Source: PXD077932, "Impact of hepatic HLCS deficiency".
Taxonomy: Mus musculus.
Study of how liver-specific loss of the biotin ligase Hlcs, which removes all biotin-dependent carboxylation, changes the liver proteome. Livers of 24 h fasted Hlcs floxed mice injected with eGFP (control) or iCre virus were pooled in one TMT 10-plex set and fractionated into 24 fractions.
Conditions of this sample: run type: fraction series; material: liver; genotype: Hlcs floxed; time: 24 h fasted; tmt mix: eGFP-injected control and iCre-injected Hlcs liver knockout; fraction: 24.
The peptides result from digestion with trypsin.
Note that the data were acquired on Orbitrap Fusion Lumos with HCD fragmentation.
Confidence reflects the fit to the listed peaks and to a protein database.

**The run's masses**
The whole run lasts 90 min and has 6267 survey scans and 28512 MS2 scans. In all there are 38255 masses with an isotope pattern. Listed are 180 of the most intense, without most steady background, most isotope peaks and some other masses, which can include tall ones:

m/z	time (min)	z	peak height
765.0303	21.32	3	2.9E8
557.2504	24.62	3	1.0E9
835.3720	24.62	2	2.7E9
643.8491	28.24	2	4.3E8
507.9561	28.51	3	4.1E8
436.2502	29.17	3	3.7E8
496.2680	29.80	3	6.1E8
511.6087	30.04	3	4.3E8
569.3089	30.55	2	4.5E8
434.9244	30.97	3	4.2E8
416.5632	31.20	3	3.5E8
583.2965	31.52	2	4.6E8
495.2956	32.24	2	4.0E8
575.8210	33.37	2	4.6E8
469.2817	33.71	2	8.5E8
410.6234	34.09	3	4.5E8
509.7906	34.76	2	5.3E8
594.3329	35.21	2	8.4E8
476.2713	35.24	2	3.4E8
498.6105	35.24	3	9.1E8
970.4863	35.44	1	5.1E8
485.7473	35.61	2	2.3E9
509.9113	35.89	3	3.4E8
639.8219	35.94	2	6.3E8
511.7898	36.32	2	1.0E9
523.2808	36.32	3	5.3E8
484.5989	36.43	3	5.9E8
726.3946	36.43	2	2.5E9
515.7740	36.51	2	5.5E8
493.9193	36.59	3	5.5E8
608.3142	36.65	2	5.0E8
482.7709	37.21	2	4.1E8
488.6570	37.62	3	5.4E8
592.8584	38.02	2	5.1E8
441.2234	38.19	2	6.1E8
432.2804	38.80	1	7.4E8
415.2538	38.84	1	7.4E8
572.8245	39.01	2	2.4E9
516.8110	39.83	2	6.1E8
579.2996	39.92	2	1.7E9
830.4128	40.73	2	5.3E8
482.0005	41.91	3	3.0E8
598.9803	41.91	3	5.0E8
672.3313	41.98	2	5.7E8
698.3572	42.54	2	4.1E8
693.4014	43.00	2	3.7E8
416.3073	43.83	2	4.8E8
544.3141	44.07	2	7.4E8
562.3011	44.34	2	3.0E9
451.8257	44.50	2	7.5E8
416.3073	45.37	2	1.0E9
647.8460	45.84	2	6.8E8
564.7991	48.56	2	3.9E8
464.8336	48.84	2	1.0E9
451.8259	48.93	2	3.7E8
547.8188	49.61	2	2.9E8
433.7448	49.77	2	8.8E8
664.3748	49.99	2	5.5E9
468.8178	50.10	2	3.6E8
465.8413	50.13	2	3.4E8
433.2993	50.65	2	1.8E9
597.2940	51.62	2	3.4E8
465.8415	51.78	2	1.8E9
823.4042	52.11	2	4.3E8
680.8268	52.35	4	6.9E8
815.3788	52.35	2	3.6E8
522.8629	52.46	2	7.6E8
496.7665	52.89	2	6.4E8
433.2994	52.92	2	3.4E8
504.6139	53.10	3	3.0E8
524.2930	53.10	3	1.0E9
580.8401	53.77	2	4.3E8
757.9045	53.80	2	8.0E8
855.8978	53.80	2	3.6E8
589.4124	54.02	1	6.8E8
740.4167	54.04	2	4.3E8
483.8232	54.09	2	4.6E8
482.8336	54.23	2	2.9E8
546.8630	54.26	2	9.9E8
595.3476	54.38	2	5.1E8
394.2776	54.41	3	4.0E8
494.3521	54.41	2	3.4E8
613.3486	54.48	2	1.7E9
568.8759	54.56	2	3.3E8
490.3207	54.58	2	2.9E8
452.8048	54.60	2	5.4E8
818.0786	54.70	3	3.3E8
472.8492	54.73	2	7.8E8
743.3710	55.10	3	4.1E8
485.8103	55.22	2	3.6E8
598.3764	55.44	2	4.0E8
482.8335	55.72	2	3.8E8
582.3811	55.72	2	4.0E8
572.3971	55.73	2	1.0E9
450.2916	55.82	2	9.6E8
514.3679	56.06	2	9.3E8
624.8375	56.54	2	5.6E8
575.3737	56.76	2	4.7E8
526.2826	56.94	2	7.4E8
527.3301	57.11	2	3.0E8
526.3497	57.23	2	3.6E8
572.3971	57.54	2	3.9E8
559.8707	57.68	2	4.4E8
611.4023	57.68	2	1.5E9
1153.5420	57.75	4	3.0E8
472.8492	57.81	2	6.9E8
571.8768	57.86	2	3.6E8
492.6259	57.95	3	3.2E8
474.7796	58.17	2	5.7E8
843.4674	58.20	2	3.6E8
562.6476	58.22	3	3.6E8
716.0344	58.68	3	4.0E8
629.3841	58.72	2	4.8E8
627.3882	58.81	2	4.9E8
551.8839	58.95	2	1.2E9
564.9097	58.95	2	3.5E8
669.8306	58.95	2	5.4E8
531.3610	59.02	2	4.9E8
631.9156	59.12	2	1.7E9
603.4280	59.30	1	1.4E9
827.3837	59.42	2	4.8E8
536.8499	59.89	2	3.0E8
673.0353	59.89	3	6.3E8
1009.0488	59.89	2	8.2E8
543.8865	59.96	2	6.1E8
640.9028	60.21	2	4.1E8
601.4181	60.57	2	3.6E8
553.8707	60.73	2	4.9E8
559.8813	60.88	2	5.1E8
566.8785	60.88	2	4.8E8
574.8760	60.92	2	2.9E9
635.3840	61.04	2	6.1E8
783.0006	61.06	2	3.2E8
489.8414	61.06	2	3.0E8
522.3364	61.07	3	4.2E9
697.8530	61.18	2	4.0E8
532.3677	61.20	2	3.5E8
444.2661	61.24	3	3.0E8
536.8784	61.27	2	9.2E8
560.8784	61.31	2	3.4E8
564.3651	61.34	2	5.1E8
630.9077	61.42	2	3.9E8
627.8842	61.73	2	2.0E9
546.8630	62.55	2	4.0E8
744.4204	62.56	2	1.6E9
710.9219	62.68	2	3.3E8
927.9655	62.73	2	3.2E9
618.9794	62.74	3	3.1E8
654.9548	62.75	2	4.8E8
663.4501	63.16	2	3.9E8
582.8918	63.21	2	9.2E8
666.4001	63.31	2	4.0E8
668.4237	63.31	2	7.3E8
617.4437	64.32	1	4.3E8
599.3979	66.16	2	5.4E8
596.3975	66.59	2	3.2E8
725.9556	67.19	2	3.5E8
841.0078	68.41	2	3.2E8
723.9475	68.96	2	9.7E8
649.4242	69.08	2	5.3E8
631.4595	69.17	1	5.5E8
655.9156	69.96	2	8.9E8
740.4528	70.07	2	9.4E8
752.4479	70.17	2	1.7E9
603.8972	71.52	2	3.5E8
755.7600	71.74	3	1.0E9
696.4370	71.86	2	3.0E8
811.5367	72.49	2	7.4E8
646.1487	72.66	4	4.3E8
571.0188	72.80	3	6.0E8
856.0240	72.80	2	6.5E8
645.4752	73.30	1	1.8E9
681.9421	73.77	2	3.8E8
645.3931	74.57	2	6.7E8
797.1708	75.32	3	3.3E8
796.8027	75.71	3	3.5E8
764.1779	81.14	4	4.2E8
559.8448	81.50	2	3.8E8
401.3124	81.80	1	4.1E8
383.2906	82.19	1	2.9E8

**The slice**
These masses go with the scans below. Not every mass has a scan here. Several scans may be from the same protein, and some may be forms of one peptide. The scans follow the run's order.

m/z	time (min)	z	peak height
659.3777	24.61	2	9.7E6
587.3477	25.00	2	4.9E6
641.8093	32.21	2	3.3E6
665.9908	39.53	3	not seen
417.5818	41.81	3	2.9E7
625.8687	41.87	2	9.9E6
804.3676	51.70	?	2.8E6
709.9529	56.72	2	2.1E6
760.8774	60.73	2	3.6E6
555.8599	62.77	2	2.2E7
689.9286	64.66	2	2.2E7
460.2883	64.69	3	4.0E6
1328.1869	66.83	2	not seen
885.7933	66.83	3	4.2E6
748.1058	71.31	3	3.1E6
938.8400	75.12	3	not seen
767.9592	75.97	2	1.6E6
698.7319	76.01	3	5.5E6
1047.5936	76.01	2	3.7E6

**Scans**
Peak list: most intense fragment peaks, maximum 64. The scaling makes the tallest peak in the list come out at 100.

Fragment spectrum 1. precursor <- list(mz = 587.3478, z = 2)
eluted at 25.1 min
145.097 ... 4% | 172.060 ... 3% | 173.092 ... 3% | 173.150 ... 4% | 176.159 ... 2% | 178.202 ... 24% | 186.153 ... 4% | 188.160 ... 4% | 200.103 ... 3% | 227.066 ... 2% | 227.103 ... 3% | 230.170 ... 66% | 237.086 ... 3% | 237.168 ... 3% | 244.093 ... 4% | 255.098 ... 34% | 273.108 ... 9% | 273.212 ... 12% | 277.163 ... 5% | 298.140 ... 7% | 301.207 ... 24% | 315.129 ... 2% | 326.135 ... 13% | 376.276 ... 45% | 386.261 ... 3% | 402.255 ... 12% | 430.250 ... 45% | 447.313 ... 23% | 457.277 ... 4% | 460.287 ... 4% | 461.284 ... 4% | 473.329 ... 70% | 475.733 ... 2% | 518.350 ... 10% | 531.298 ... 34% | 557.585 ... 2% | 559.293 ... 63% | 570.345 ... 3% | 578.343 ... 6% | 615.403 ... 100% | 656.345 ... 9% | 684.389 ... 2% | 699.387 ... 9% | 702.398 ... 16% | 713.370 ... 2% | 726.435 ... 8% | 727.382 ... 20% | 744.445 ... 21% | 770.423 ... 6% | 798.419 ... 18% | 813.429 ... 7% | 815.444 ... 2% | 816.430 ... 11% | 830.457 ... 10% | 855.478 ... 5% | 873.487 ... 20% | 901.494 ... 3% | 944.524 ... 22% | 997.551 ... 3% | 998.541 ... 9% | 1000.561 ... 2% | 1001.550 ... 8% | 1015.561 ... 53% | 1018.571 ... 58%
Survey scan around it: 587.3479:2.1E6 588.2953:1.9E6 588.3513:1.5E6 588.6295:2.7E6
Peptide: (+229.16)-AEEPAAK(+229.16) [99%]
What each peak is:
615.403 y(4)
230.170 tag ion
559.293 b(3)
430.250 b(2)
376.276 y(1)
531.298 a(3)
301.207 b(1)
447.313 y(2)
744.445 y(5)
727.382 b(5)
873.487 y(6)
798.419 b(6)
273.212 a(1)
402.255 a(2)
518.350 y(3)
699.387 a(5)
656.345 b(4)
726.435 y(5)-H2O
298.140 int. EPA
578.343 parent-H2O++
770.423 a(6)
855.478 y(6)-H2O
227.103 int. EP

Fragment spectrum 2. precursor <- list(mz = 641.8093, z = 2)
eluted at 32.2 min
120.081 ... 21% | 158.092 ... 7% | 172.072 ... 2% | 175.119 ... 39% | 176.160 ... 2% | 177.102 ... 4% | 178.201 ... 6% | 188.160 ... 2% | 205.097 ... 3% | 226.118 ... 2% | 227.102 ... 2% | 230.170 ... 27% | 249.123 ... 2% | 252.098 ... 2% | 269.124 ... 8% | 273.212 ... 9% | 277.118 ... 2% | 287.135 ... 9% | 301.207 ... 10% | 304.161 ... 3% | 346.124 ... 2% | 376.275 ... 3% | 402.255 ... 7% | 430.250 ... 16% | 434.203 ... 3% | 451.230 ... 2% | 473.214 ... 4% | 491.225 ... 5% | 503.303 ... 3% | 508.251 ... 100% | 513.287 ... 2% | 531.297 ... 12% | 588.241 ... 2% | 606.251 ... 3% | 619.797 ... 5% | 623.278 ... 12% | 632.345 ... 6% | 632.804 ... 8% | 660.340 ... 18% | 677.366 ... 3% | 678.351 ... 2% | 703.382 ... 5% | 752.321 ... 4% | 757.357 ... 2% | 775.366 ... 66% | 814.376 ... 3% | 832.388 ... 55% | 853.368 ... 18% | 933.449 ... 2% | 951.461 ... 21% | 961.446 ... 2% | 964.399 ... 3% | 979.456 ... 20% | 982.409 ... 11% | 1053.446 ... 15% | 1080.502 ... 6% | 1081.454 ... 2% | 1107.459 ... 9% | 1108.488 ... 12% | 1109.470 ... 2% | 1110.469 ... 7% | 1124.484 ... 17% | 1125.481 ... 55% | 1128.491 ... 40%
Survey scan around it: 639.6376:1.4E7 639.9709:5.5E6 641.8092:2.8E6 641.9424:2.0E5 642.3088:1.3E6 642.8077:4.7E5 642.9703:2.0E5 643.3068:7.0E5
Peptide: (+229.16)-AETEDGFER [99%]
What each peak is:
508.251 y(4)
775.366 b(5)
832.388 b(6)
175.119 y(1)
230.170 tag ion
951.461 a(7)
120.081 Imm-F
979.456 b(7)
660.340 b(4)
853.368 y(7)
430.250 b(2)
623.278 y(5)
531.297 b(3)
982.409 y(8)
301.207 b(1)
273.212 a(1)
287.135 y(2)-NH3
632.804 parent-H2O++
402.255 a(2)
158.092 y(1)-NH3
632.345 a(4)
491.225 y(4)-NH3
177.102 int. GF-CO
752.321 y(6)
503.303 a(3)
814.376 b(6)-H2O
606.251 y(5)-NH3
205.097 int. GF
964.399 y(8)-H2O
434.203 y(3)-NH3
304.161 y(2)
451.230 y(3)
757.357 b(5)-H2O
277.118 int. FE
513.287 b(3)-H2O
249.123 int. FE-CO
961.446 b(7)-H2O
346.124 int. TED

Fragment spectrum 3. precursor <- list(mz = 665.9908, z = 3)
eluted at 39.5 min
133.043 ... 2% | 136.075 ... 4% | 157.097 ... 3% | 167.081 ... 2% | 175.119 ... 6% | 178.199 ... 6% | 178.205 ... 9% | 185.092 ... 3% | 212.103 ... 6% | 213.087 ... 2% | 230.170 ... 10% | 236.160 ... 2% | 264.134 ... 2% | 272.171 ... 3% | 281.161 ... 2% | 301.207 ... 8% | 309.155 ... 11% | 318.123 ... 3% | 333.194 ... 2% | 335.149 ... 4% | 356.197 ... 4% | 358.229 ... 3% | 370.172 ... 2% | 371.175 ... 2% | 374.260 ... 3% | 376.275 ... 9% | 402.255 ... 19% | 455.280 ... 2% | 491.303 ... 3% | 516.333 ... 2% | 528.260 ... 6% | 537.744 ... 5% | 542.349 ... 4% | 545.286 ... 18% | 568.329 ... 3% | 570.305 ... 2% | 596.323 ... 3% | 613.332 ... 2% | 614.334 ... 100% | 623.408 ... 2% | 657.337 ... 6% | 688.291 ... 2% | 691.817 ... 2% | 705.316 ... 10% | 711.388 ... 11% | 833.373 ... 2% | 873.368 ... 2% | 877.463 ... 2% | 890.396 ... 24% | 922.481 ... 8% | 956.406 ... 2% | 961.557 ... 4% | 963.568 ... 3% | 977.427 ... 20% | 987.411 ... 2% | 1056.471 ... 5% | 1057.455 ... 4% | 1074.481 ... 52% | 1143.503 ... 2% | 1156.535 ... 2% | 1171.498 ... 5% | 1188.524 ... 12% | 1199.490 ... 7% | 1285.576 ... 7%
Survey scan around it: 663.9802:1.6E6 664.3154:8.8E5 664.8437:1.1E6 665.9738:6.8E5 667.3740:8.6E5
Peptide: (+229.16)-ATPDPPNPSGQC(+57.02)PIC(+57.02)R [99%]
What each peak is:
614.334 b(4)
1074.481 y(9)
890.396 y(7)
977.427 y(8)
402.255 b(2)
545.286 y(4)
1188.524 y(10)
711.388 b(5)
309.155 int. PPN
705.316 y(5)
230.170 tag ion
922.481 b(7)
301.207 b(1)
1285.576 y(11)
175.119 y(1)
212.103 int. PN
528.260 y(4)-NH3
1056.471 y(9)-H2O
1171.498 y(10)-NH3
537.744 y(9)++
1057.455 y(9)-NH3
335.149 y(2)
374.260 a(2)
318.123 y(2)-NH3
596.323 b(4)-H2O
185.092 int. PS
157.097 int. PS-CO
213.087 int. PD
873.368 y(7)-NH3
688.291 y(5)-NH3
371.175 int. C(+57.02)PI
833.373 y(6)
370.172 int. PSGQ
133.043 Imm-C(cam)
691.817 y(12)++
167.081 int. PS-H2O

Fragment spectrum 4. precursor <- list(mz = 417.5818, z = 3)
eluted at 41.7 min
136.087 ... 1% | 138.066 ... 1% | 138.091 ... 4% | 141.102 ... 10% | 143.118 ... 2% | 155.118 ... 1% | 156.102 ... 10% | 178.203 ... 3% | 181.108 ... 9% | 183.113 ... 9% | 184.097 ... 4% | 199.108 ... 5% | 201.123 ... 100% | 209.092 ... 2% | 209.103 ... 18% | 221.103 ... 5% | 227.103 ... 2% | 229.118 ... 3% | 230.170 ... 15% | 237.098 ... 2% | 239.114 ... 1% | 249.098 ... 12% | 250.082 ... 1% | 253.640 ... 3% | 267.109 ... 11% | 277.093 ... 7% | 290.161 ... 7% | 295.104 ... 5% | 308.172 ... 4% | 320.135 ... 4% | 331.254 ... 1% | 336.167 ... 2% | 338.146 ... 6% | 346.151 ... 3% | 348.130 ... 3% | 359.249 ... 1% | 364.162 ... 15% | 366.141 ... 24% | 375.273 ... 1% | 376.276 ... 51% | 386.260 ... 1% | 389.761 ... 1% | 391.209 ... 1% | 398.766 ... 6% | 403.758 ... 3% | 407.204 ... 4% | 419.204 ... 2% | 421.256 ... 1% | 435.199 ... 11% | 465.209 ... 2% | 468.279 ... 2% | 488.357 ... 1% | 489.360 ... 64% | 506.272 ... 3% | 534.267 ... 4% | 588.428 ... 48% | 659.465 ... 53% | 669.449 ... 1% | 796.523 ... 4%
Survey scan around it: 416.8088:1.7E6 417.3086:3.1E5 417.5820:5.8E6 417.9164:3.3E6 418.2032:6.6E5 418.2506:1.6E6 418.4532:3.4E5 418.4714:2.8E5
Peptide: DLPEHAVLK(+229.16) [99%]
What each peak is:
201.123 a(2)
489.360 y(2)
659.465 y(4)
376.276 y(1)
588.428 y(3)
209.103 int. HA
364.162 int. PEH
230.170 tag ion
249.098 int. EH-H2O
435.199 int. PEHA
267.109 int. EH
181.108 int. HA-CO
398.766 y(5)++
338.146 int. EHA
199.108 int. PE-CO
796.523 y(5)
308.172 int. HAV
320.135 int. EHA-H2O
534.267 int. PEHAV
346.151 int. PEH-H2O
229.118 b(2)
227.103 int. PE
209.092 int. PE-H2O
359.249 y(1)-NH3
239.114 int. EH-CO
421.256 int. HAVL

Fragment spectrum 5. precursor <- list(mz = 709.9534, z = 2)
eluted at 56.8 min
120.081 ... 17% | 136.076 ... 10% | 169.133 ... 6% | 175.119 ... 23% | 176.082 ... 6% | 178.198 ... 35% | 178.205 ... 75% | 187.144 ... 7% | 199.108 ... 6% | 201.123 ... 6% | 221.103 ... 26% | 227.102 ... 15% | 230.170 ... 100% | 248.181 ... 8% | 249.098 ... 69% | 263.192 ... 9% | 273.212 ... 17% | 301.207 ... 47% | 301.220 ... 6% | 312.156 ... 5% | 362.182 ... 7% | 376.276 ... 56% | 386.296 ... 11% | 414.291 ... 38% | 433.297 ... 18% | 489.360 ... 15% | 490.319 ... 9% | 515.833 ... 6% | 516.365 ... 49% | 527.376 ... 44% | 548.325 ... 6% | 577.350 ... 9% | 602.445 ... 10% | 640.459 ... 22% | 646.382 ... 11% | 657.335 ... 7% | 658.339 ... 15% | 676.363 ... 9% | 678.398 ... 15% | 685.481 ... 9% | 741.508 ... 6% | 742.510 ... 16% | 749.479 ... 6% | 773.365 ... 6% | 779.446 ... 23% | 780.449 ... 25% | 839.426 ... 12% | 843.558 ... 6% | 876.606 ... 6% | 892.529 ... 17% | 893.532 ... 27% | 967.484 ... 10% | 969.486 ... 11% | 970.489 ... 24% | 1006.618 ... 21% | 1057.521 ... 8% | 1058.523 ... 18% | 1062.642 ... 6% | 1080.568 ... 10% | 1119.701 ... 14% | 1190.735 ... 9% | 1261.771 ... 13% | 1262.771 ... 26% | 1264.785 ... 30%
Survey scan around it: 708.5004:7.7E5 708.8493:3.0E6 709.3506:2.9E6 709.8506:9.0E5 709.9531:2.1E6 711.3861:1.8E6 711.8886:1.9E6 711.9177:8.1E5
Peptide: (+229.16)-ALLLTTSNK(+229.16) [99%]
What each peak is:
230.170 tag ion
376.276 y(1)
301.207 b(1)
527.376 b(3)
414.291 b(2)
779.446 y(5)
640.459 b(4)
892.529 y(6)
273.212 a(1)
678.398 y(4)
386.296 a(2)
490.319 y(2)
577.350 y(3)
741.508 b(5)

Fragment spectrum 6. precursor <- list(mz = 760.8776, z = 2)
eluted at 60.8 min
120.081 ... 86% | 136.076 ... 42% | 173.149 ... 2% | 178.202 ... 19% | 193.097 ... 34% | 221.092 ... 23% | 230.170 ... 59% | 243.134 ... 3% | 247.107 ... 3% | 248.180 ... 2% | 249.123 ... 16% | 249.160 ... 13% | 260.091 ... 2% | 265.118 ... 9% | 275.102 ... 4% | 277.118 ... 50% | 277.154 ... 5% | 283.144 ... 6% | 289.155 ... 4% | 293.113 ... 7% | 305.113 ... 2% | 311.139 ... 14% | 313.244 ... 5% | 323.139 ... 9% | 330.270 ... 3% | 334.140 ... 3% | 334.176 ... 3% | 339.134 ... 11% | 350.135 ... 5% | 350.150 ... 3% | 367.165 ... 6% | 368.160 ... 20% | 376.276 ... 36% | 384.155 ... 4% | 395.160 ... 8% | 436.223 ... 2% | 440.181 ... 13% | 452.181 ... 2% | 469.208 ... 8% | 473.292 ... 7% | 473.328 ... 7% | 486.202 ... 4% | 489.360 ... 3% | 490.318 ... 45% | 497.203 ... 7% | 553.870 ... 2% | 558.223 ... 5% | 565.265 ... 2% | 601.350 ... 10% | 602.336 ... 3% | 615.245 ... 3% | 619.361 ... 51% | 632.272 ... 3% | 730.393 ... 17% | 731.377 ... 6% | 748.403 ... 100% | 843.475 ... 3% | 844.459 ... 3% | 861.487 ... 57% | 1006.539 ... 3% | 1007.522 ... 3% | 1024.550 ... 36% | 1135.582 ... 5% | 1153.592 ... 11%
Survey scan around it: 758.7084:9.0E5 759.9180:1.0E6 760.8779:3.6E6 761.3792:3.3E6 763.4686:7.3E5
Peptide: GYFEYIEENK(+229.16) [99%]
What each peak is:
748.403 y(4)
120.081 Imm-F
230.170 tag ion
861.487 y(5)
619.361 y(3)
277.118 int. FE
490.318 y(2)
136.076 Imm-Y
1024.550 y(6)
376.276 y(1)
193.097 a(2)
221.092 b(2)
368.160 b(3)
730.393 y(4)-H2O
249.123 int. FE-CO
311.139 int. YF
440.181 int. YFE
249.160 int. YI-CO
1153.592 y(7)
601.350 y(3)-H2O
265.118 int. EY-CO
469.208 a(4)
497.203 b(4)
293.113 int. EY
473.292 y(2)-NH3
283.144 int. YF-CO
731.377 y(4)-NH3
1135.582 y(7)-H2O
277.154 int. YI
275.102 int. EY-H2O
1006.539 y(6)-H2O
243.134 int. IE
1007.522 y(6)-NH3
602.336 y(3)-NH3
350.150 b(3)-H2O
843.475 y(5)-H2O
844.459 y(5)-NH3

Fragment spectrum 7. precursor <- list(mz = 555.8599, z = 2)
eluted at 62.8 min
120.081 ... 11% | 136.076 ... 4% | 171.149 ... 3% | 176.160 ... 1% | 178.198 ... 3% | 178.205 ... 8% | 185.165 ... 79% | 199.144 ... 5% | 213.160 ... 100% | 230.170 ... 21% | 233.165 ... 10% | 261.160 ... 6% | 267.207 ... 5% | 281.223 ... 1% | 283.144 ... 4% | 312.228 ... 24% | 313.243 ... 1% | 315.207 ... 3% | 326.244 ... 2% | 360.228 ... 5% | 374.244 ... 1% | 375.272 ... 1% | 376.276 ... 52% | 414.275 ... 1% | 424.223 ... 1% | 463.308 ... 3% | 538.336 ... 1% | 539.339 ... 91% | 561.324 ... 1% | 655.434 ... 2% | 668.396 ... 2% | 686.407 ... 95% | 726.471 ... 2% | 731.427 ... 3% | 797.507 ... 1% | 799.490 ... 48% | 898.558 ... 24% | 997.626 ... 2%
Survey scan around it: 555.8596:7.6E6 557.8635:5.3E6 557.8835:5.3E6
Peptide: IVVLFYK(+229.16) [99%]
What each peak is:
213.160 b(2)
686.407 y(3)
539.339 y(2)
185.165 a(2)
376.276 y(1)
799.490 y(4)
898.558 y(5)
312.228 b(3)
230.170 tag ion
120.081 Imm-F
233.165 int. LF-CO
261.160 int. LF
199.144 int. VV
360.228 int. VLF
136.076 Imm-Y
171.149 int. VV-CO
668.396 y(3)-H2O
997.626 y(6)
424.223 int. LFY

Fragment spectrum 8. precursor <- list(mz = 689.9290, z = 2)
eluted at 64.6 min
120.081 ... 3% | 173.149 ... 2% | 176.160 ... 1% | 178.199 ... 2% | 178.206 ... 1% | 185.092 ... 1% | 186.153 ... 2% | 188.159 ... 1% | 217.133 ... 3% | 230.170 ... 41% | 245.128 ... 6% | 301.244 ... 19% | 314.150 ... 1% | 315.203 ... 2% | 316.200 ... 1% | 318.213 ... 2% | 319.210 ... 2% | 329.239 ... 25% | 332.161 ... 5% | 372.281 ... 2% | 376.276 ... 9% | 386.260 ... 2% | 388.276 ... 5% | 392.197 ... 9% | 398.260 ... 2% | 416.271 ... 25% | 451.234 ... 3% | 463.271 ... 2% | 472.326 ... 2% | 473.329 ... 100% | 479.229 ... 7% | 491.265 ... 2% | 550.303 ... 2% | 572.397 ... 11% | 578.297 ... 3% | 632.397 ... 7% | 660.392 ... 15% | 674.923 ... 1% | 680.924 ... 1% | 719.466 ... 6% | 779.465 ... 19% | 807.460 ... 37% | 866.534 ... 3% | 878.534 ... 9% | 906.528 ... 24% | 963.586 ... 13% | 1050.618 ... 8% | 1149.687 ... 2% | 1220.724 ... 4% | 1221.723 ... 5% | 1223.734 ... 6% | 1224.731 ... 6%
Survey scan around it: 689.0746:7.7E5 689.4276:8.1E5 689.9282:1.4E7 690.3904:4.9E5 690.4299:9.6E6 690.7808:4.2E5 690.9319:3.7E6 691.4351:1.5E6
Peptide: (+229.16)-VSPFFVPK(+229.16) [99%]
What each peak is:
473.329 y(2)
230.170 tag ion
807.460 b(5)
416.271 b(2)
329.239 b(1)
906.528 b(6)
779.465 a(5)
301.244 a(1)
660.392 b(4)
963.586 y(6)
572.397 y(3)
376.276 y(1)
878.534 a(6)
392.197 int. PFF
1050.618 y(7)
479.229 int. SPFF
632.397 a(4)
719.466 y(4)
245.128 int. PF
388.276 a(2)
332.161 int. SPF
120.081 Imm-F
866.534 y(5)
217.133 int. PF-CO
491.265 int. PFFV
398.260 b(2)-H2O
680.924 parent-H2O++
314.150 int. SPF-H2O
185.092 int. SP

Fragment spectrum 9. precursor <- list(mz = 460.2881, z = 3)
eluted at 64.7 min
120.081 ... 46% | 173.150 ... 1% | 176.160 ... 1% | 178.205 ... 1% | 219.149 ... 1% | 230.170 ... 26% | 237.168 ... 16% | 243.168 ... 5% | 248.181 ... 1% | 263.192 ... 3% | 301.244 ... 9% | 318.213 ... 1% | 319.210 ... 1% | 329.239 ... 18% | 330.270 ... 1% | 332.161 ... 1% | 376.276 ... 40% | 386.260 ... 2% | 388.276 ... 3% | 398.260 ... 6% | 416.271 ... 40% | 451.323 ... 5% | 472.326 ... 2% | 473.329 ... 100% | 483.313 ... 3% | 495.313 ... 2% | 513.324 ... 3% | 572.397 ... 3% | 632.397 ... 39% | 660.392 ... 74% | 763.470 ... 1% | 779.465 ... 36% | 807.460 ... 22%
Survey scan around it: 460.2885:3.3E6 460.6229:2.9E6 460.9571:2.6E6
The same neutral mass as scan 8, in a different charge state and at about the same time. Recurring here: scan 8's b(1), b(2), b(4), b(5), y(1), y(2) and y(3).
Peptide: (+229.16)-VSPFFVPK(+229.16) [99%]
What each peak is:
473.329 y(2)
660.392 b(4)
120.081 Imm-F
376.276 y(1)
416.271 b(2)
632.397 a(4)
779.465 a(5)
230.170 tag ion
807.460 b(5)
329.239 b(1)
237.168 y(2)++
301.244 a(1)
398.260 b(2)-H2O
513.324 b(3)
388.276 a(2)
572.397 y(3)
495.313 b(3)-H2O
332.161 int. SPF

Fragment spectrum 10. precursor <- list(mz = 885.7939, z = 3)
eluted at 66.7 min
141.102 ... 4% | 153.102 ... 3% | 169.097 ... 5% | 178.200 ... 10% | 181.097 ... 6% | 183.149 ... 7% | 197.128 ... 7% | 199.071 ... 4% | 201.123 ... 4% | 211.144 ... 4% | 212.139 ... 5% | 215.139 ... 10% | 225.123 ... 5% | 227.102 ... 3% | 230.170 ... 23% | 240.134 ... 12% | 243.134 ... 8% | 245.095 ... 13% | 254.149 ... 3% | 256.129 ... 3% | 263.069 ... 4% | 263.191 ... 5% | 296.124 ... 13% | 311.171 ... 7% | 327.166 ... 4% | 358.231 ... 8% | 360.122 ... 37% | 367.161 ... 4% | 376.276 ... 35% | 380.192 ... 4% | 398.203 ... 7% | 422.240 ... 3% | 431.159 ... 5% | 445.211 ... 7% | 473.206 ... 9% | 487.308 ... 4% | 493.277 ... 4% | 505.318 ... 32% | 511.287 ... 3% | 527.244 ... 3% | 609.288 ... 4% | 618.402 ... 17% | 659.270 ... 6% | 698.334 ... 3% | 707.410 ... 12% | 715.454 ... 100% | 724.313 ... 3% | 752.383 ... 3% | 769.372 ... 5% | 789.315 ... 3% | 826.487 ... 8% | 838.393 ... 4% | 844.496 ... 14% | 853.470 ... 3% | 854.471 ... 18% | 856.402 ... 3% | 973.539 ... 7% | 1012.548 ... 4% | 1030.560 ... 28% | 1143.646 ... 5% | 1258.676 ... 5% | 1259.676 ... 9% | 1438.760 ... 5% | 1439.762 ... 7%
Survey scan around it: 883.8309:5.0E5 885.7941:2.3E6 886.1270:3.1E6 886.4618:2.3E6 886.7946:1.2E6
Peptide: ELESPAAASLLAPM(+15.99)DLGEEPLEK(+229.16) [95%]; alternatively ELESPAAASLLAP(+15.99)MDLGEEPLEK(+229.16) [5%]
Localization is not certain.
What each peak is for the leading candidate:
715.454 y(4)
360.122 int. PM(+15.99)D
376.276 y(1)
505.318 y(2)
1030.560 y(7)
230.170 tag ion
618.402 y(3)
844.496 y(5)
245.095 int. PM(+15.99)
240.134 int. PAA
215.139 a(2)
473.206 int. PM(+15.99)DL
826.487 y(5)-H2O
358.231 y(4)++
243.134 b(2)
398.203 int. PAAAS
183.149 int. PL-CO
311.171 int. PAAA
1439.762 y(11)-CH4SO isotope
973.539 y(6)
659.270 int. PM(+15.99)DLGE
431.159 int. APM(+15.99)D
225.123 b(2)-H2O
1143.646 y(8)
1258.676 y(9)
169.097 int. PA
1438.760 y(11)-CH4SO
769.372 b(8)
201.123 int. SL
487.308 y(2)-H2O
327.166 int. SPAA
838.393 b(9)-H2O
263.069 int. M(+15.99)D
211.144 int. PL
609.288 b(6)-H2O
1012.548 y(7)-H2O
141.102 int. PA-CO
511.287 int. PAAASL
856.402 b(9)
256.129 int. SPA
227.102 int. EP
698.334 b(7)

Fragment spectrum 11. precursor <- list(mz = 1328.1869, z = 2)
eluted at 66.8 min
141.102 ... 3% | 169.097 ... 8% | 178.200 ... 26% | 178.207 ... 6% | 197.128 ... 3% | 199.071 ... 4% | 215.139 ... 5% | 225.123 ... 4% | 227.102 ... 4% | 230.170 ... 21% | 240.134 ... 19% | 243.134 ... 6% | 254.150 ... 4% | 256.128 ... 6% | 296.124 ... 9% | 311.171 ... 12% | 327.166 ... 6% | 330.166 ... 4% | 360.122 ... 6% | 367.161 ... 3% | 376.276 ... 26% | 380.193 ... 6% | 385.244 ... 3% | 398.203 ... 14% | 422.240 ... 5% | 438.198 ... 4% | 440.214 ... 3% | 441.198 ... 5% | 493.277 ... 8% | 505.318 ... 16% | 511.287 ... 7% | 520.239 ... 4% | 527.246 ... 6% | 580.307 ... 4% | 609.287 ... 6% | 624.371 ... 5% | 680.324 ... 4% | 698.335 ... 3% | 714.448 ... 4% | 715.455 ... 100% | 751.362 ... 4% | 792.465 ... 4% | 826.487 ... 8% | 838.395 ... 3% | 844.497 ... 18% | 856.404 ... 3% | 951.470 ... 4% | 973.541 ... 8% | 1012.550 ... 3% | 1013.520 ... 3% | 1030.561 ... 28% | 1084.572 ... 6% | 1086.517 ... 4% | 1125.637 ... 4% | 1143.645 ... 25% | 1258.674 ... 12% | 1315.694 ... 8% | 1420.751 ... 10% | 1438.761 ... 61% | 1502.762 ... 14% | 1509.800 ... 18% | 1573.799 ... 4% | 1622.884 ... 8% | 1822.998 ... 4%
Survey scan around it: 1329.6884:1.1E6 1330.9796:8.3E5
Same neutral mass as scan 10, at another charge and at about the same time. The peaks in common include scan 10's y(1), y(2), y(4), y(5), y(6), y(7), y(8) and y(9).
Peptide: ELESPAAASLLAPM(+15.99)DLGEEPLEK(+229.16) [95%]
What each peak is:
715.455 y(4)
1438.761 y(11)-CH4SO
1030.561 y(7)
376.276 y(1)
1143.645 y(8)
230.170 tag ion
240.134 int. PAA
1509.800 y(12)-CH4SO
844.497 y(5)
505.318 y(2)
1502.762 y(11)
398.203 int. PAAAS
1258.674 y(9)
311.171 int. PAAA
1622.884 y(13)-CH4SO
169.097 int. PA
826.487 y(5)-H2O
973.541 y(6)
511.287 int. PAAASL
609.287 b(6)-H2O
243.134 b(2)
327.166 int. SPAA
360.122 int. PM(+15.99)D
256.128 int. SPA
441.198 b(4)-H2O
215.139 a(2)
1573.799 y(12)
330.166 int. LES
1125.637 y(8)-H2O
227.102 int. EP
680.324 b(7)-H2O
225.123 b(2)-H2O
751.362 b(8)-H2O
951.470 b(10)-H2O
1822.998 y(15)-CH4SO
385.244 int. ASLL
698.335 b(7)
856.404 b(9)
1012.550 y(7)-H2O
838.395 b(9)-H2O
141.102 int. PA-CO

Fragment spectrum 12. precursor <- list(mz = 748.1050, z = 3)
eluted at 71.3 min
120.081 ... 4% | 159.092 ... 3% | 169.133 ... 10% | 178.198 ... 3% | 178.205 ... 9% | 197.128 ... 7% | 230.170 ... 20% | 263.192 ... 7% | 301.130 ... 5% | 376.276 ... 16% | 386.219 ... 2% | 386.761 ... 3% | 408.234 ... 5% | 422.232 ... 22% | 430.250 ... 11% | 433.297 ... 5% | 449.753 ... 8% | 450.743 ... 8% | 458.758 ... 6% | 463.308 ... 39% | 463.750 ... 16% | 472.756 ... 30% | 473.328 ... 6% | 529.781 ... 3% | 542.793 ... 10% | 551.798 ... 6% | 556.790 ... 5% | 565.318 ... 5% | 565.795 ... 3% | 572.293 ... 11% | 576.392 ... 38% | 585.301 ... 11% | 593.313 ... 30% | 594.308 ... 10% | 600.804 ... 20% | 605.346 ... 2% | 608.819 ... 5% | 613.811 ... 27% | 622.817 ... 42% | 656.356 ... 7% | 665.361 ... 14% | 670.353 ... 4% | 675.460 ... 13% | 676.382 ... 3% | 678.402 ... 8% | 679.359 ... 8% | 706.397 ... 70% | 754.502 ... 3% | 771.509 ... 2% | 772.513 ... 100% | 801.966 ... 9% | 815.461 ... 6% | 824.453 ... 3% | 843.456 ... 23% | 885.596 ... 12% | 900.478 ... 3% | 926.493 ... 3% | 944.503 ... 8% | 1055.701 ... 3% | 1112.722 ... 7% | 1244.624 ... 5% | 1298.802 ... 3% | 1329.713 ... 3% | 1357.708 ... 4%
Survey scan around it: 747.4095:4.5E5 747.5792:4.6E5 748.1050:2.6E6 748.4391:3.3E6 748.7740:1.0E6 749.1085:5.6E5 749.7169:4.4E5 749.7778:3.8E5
Peptide: (+229.16)-AEYLHTWGGLLPVISK(+229.16) [99%]
What each peak is:
772.513 y(5)
706.397 b(4)
622.817 b(9)++
463.308 y(2)
576.392 y(3)
472.756 b(6)++
593.313 b(3)
613.811 b(9)-H2O++
843.456 b(5)
422.232 b(5)++
230.170 tag ion
376.276 y(1)
463.750 b(6)-H2O++
675.460 y(4)
885.596 y(6)
585.301 b(8)-H2O++
430.250 b(2)
594.308 b(8)++
169.133 int. PV-CO
678.402 a(4)
944.503 b(6)
679.359 b(10)++
197.128 int. PV
1112.722 y(9)
815.461 a(5)
1244.624 b(9)
565.318 a(3)
556.790 b(7)-H2O++
301.130 int. WGG
670.353 b(10)-H2O++
1357.708 b(10)
565.795 b(7)++
159.092 Imm-W
1329.713 a(10)
1298.802 y(10)
926.493 b(6)-H2O
754.502 y(5)-H2O
1055.701 y(8)
386.761 y(5)++

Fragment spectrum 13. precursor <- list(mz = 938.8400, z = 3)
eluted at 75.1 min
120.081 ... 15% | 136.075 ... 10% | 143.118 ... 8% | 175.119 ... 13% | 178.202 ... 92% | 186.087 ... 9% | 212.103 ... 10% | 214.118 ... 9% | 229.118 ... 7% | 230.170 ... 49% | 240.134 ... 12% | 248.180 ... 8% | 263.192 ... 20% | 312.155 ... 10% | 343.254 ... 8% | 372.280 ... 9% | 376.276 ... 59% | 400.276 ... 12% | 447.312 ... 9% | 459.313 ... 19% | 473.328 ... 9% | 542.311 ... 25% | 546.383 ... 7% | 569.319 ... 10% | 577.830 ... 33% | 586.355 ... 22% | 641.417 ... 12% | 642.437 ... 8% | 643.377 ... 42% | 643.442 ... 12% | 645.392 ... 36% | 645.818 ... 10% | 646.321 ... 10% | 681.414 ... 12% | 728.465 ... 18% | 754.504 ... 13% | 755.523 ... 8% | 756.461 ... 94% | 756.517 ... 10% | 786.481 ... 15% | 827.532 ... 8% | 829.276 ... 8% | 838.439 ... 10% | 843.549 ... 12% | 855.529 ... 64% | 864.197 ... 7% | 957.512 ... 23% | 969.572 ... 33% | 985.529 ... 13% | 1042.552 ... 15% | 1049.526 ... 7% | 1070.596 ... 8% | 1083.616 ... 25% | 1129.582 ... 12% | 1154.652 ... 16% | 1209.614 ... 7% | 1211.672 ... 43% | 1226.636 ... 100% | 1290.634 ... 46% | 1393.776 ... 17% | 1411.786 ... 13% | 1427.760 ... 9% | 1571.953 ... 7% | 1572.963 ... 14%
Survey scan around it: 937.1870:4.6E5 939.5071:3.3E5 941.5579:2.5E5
Peptide: (+229.16)-GLWGLVNNAGISIPSGPNEWM(+15.99)K(+229.16) [98%]
What each peak is:
1226.636 y(9)-CH4SO
756.461 b(5)
855.529 b(6)
376.276 y(1)
230.170 tag ion
1290.634 y(9)
1211.672 b(10)
643.377 b(4)
645.392 y(3)-CH4SO
969.572 b(7)
1083.616 b(8)
586.355 b(3)
459.313 y(2)-CH4SO
728.465 a(5)
1393.776 b(12)-H2O
1154.652 b(9)
1042.552 y(7)-CH4SO
985.529 y(6)-CH4SO
1411.786 b(12)
1129.582 y(8)-CH4SO
400.276 b(2)
646.321 y(9)++ isotope
838.439 y(4)
645.818 y(9)++
372.280 a(2)
827.532 a(6)
1049.526 y(6)

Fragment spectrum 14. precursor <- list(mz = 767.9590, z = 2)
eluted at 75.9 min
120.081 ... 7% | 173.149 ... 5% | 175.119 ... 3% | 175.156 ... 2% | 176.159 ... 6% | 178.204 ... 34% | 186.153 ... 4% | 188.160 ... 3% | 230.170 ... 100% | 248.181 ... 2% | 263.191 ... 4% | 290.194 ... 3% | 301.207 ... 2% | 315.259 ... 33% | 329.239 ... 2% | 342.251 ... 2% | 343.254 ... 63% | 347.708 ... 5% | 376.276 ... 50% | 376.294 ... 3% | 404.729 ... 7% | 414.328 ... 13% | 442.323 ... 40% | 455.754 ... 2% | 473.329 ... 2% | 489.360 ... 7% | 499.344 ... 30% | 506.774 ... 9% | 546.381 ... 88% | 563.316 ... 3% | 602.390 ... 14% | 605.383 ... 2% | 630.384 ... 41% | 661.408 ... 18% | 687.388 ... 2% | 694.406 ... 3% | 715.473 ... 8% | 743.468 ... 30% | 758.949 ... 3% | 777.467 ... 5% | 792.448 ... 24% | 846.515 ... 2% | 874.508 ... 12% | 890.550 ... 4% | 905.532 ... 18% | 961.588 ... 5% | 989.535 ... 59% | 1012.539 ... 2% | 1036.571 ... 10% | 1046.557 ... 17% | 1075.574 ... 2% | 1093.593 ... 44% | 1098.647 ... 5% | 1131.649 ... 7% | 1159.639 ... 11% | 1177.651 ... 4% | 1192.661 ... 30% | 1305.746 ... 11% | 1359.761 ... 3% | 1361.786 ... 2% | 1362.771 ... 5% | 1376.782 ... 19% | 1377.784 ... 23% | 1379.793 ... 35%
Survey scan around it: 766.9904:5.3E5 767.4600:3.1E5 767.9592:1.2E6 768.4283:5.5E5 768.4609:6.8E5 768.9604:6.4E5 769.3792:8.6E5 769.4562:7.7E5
Peptide: (+229.16)-LVGMLMDGLK(+229.16) [99%]
What each peak is:
230.170 tag ion
546.381 y(3)
343.254 b(1)
989.535 b(7)
376.276 y(1)
1093.593 y(8)
630.384 b(4)
442.323 b(2)
315.259 a(1)
1192.661 y(9)
499.344 b(3)
743.468 b(5)
792.448 y(5)
905.532 y(6)
661.408 y(4)
1046.557 b(8)
602.390 a(4)
414.328 a(2)
874.508 b(6)
1159.639 b(9)
1036.571 y(7)
715.473 a(5)
489.360 y(2)
1131.649 a(9)
758.949 parent-H2O++
846.515 a(6)
1075.574 y(8)-H2O
Likely interfering peptide: (+229.16)-VIHDNFGIVEGLM(+15.99)TTVHAITATQK(+229.16) (4+), giving y(3) 605.383, b(4) 694.406, y(5) 777.467, y(6) 890.550, y(7) 961.588, b(7) 1012.539, y(8) 1098.647

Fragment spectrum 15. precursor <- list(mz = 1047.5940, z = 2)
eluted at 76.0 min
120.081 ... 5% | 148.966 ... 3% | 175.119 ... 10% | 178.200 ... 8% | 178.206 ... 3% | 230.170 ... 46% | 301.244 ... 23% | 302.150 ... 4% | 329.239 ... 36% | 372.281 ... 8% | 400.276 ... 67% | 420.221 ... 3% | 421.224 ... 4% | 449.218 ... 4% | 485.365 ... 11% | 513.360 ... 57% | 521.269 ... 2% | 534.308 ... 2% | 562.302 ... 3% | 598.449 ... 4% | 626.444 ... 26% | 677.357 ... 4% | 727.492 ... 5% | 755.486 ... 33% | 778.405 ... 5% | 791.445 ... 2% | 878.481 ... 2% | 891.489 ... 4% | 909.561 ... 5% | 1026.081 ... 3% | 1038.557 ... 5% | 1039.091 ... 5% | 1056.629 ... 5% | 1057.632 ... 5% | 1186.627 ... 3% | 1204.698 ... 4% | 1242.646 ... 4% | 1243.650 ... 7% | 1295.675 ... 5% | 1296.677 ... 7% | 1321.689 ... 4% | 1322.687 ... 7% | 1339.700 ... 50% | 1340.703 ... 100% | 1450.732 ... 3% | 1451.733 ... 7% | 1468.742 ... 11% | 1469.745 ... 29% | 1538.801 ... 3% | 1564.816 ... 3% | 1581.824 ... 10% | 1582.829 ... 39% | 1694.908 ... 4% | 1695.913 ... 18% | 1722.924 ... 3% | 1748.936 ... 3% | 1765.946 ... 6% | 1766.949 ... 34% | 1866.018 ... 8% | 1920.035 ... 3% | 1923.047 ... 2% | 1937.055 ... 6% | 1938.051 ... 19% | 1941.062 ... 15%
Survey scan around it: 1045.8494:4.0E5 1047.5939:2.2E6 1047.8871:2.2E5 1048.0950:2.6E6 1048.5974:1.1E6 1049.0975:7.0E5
Peptide: (+229.16)-VAIIEPGFFLTGVTSSAR [99%]
What each peak is:
400.276 b(2)
513.360 b(3)
1339.700 y(13)
230.170 tag ion
329.239 b(1)
755.486 b(5)
626.444 b(4)
301.244 a(1)
485.365 a(3)
1468.742 y(14)
1581.824 y(15)
175.119 y(1)
372.281 a(2)
1243.650 y(12) isotope
1765.946 y(17)
120.081 Imm-F
727.492 a(5)
1057.632 b(8) isotope
1056.629 b(8)
1038.557 y(10)
778.405 y(8)
909.561 b(7)
1242.646 y(12)
891.489 y(9)
598.449 a(4)
677.357 y(7)
1321.689 y(13)-H2O
302.150 int. PGF
1694.908 y(16)
449.218 int. PGFF
420.221 y(4)
1748.936 y(17)-NH3
1450.732 y(14)-H2O
562.302 int. PGFFL
521.269 y(5)

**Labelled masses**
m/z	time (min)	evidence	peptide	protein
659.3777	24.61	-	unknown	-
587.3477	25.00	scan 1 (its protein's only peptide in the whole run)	(+229.16)-AEEPAAK(+229.16)	Trmt6 (rests on one peptide)
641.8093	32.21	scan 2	(+229.16)-AETEDGFER	Dhrsx
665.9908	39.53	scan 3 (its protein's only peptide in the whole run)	(+229.16)-ATPDPPNPSGQC(+57.02)PIC(+57.02)R	Mrps18a (rests on one peptide)
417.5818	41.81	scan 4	DLPEHAVLK(+229.16)	Hnrnpu
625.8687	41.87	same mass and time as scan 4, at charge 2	DLPEHAVLK(+229.16)	Hnrnpu
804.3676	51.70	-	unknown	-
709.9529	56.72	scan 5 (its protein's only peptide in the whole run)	(+229.16)-ALLLTTSNK(+229.16)	Tax1bp1 (rests on one peptide)
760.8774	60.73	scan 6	GYFEYIEENK(+229.16)	Hnrnpu
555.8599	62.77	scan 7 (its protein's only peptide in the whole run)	IVVLFYK(+229.16)	Bzw1 (or a close relative) (rests on one peptide)
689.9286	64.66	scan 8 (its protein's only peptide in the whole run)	(+229.16)-VSPFFVPK(+229.16)	Oxsm (rests on one peptide)
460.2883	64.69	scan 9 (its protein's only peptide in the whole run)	(+229.16)-VSPFFVPK(+229.16)	Oxsm (rests on one peptide)
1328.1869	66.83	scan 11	ELESPAAASLLAPM(+15.99)DLGEEPLEK(+229.16)	Enpp1
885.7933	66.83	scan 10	ELESPAAASLLAPM(+15.99)DLGEEPLEK(+229.16) (site uncertain)	Enpp1
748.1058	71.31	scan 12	(+229.16)-AEYLHTWGGLLPVISK(+229.16)	Enpp1
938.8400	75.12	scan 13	(+229.16)-GLWGLVNNAGISIPSGPNEWM(+15.99)K(+229.16)	Rdh9
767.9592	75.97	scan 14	(+229.16)-LVGMLMDGLK(+229.16)	Enpp1
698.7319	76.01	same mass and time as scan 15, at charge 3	(+229.16)-VAIIEPGFFLTGVTSSAR	Rdh9
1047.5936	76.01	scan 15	(+229.16)-VAIIEPGFFLTGVTSSAR	Rdh9

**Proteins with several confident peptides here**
- Scans 4 and 6: 2 peptides of Heterogeneous nuclear ribonucleoprotein U (Hnrnpu, Q8VEK3). These scans cover residues 232-241 and 603-611 of its 800 residues.
- Scans 10, 11, 12 and 14: 3 peptides of Ectonucleotide pyrophosphatase/phosphodiesterase family member 1 (Enpp1, P06802). These scans cover residues 22-44, 204-219 and 381-390 of its 906 residues.
- Scans 13 and 15: 2 peptides of Cis-retinol/androgen dehydrogenase type 3 (Rdh9, Q76LB8). These scans cover residues 105-126 and 201-218 of its 317 residues.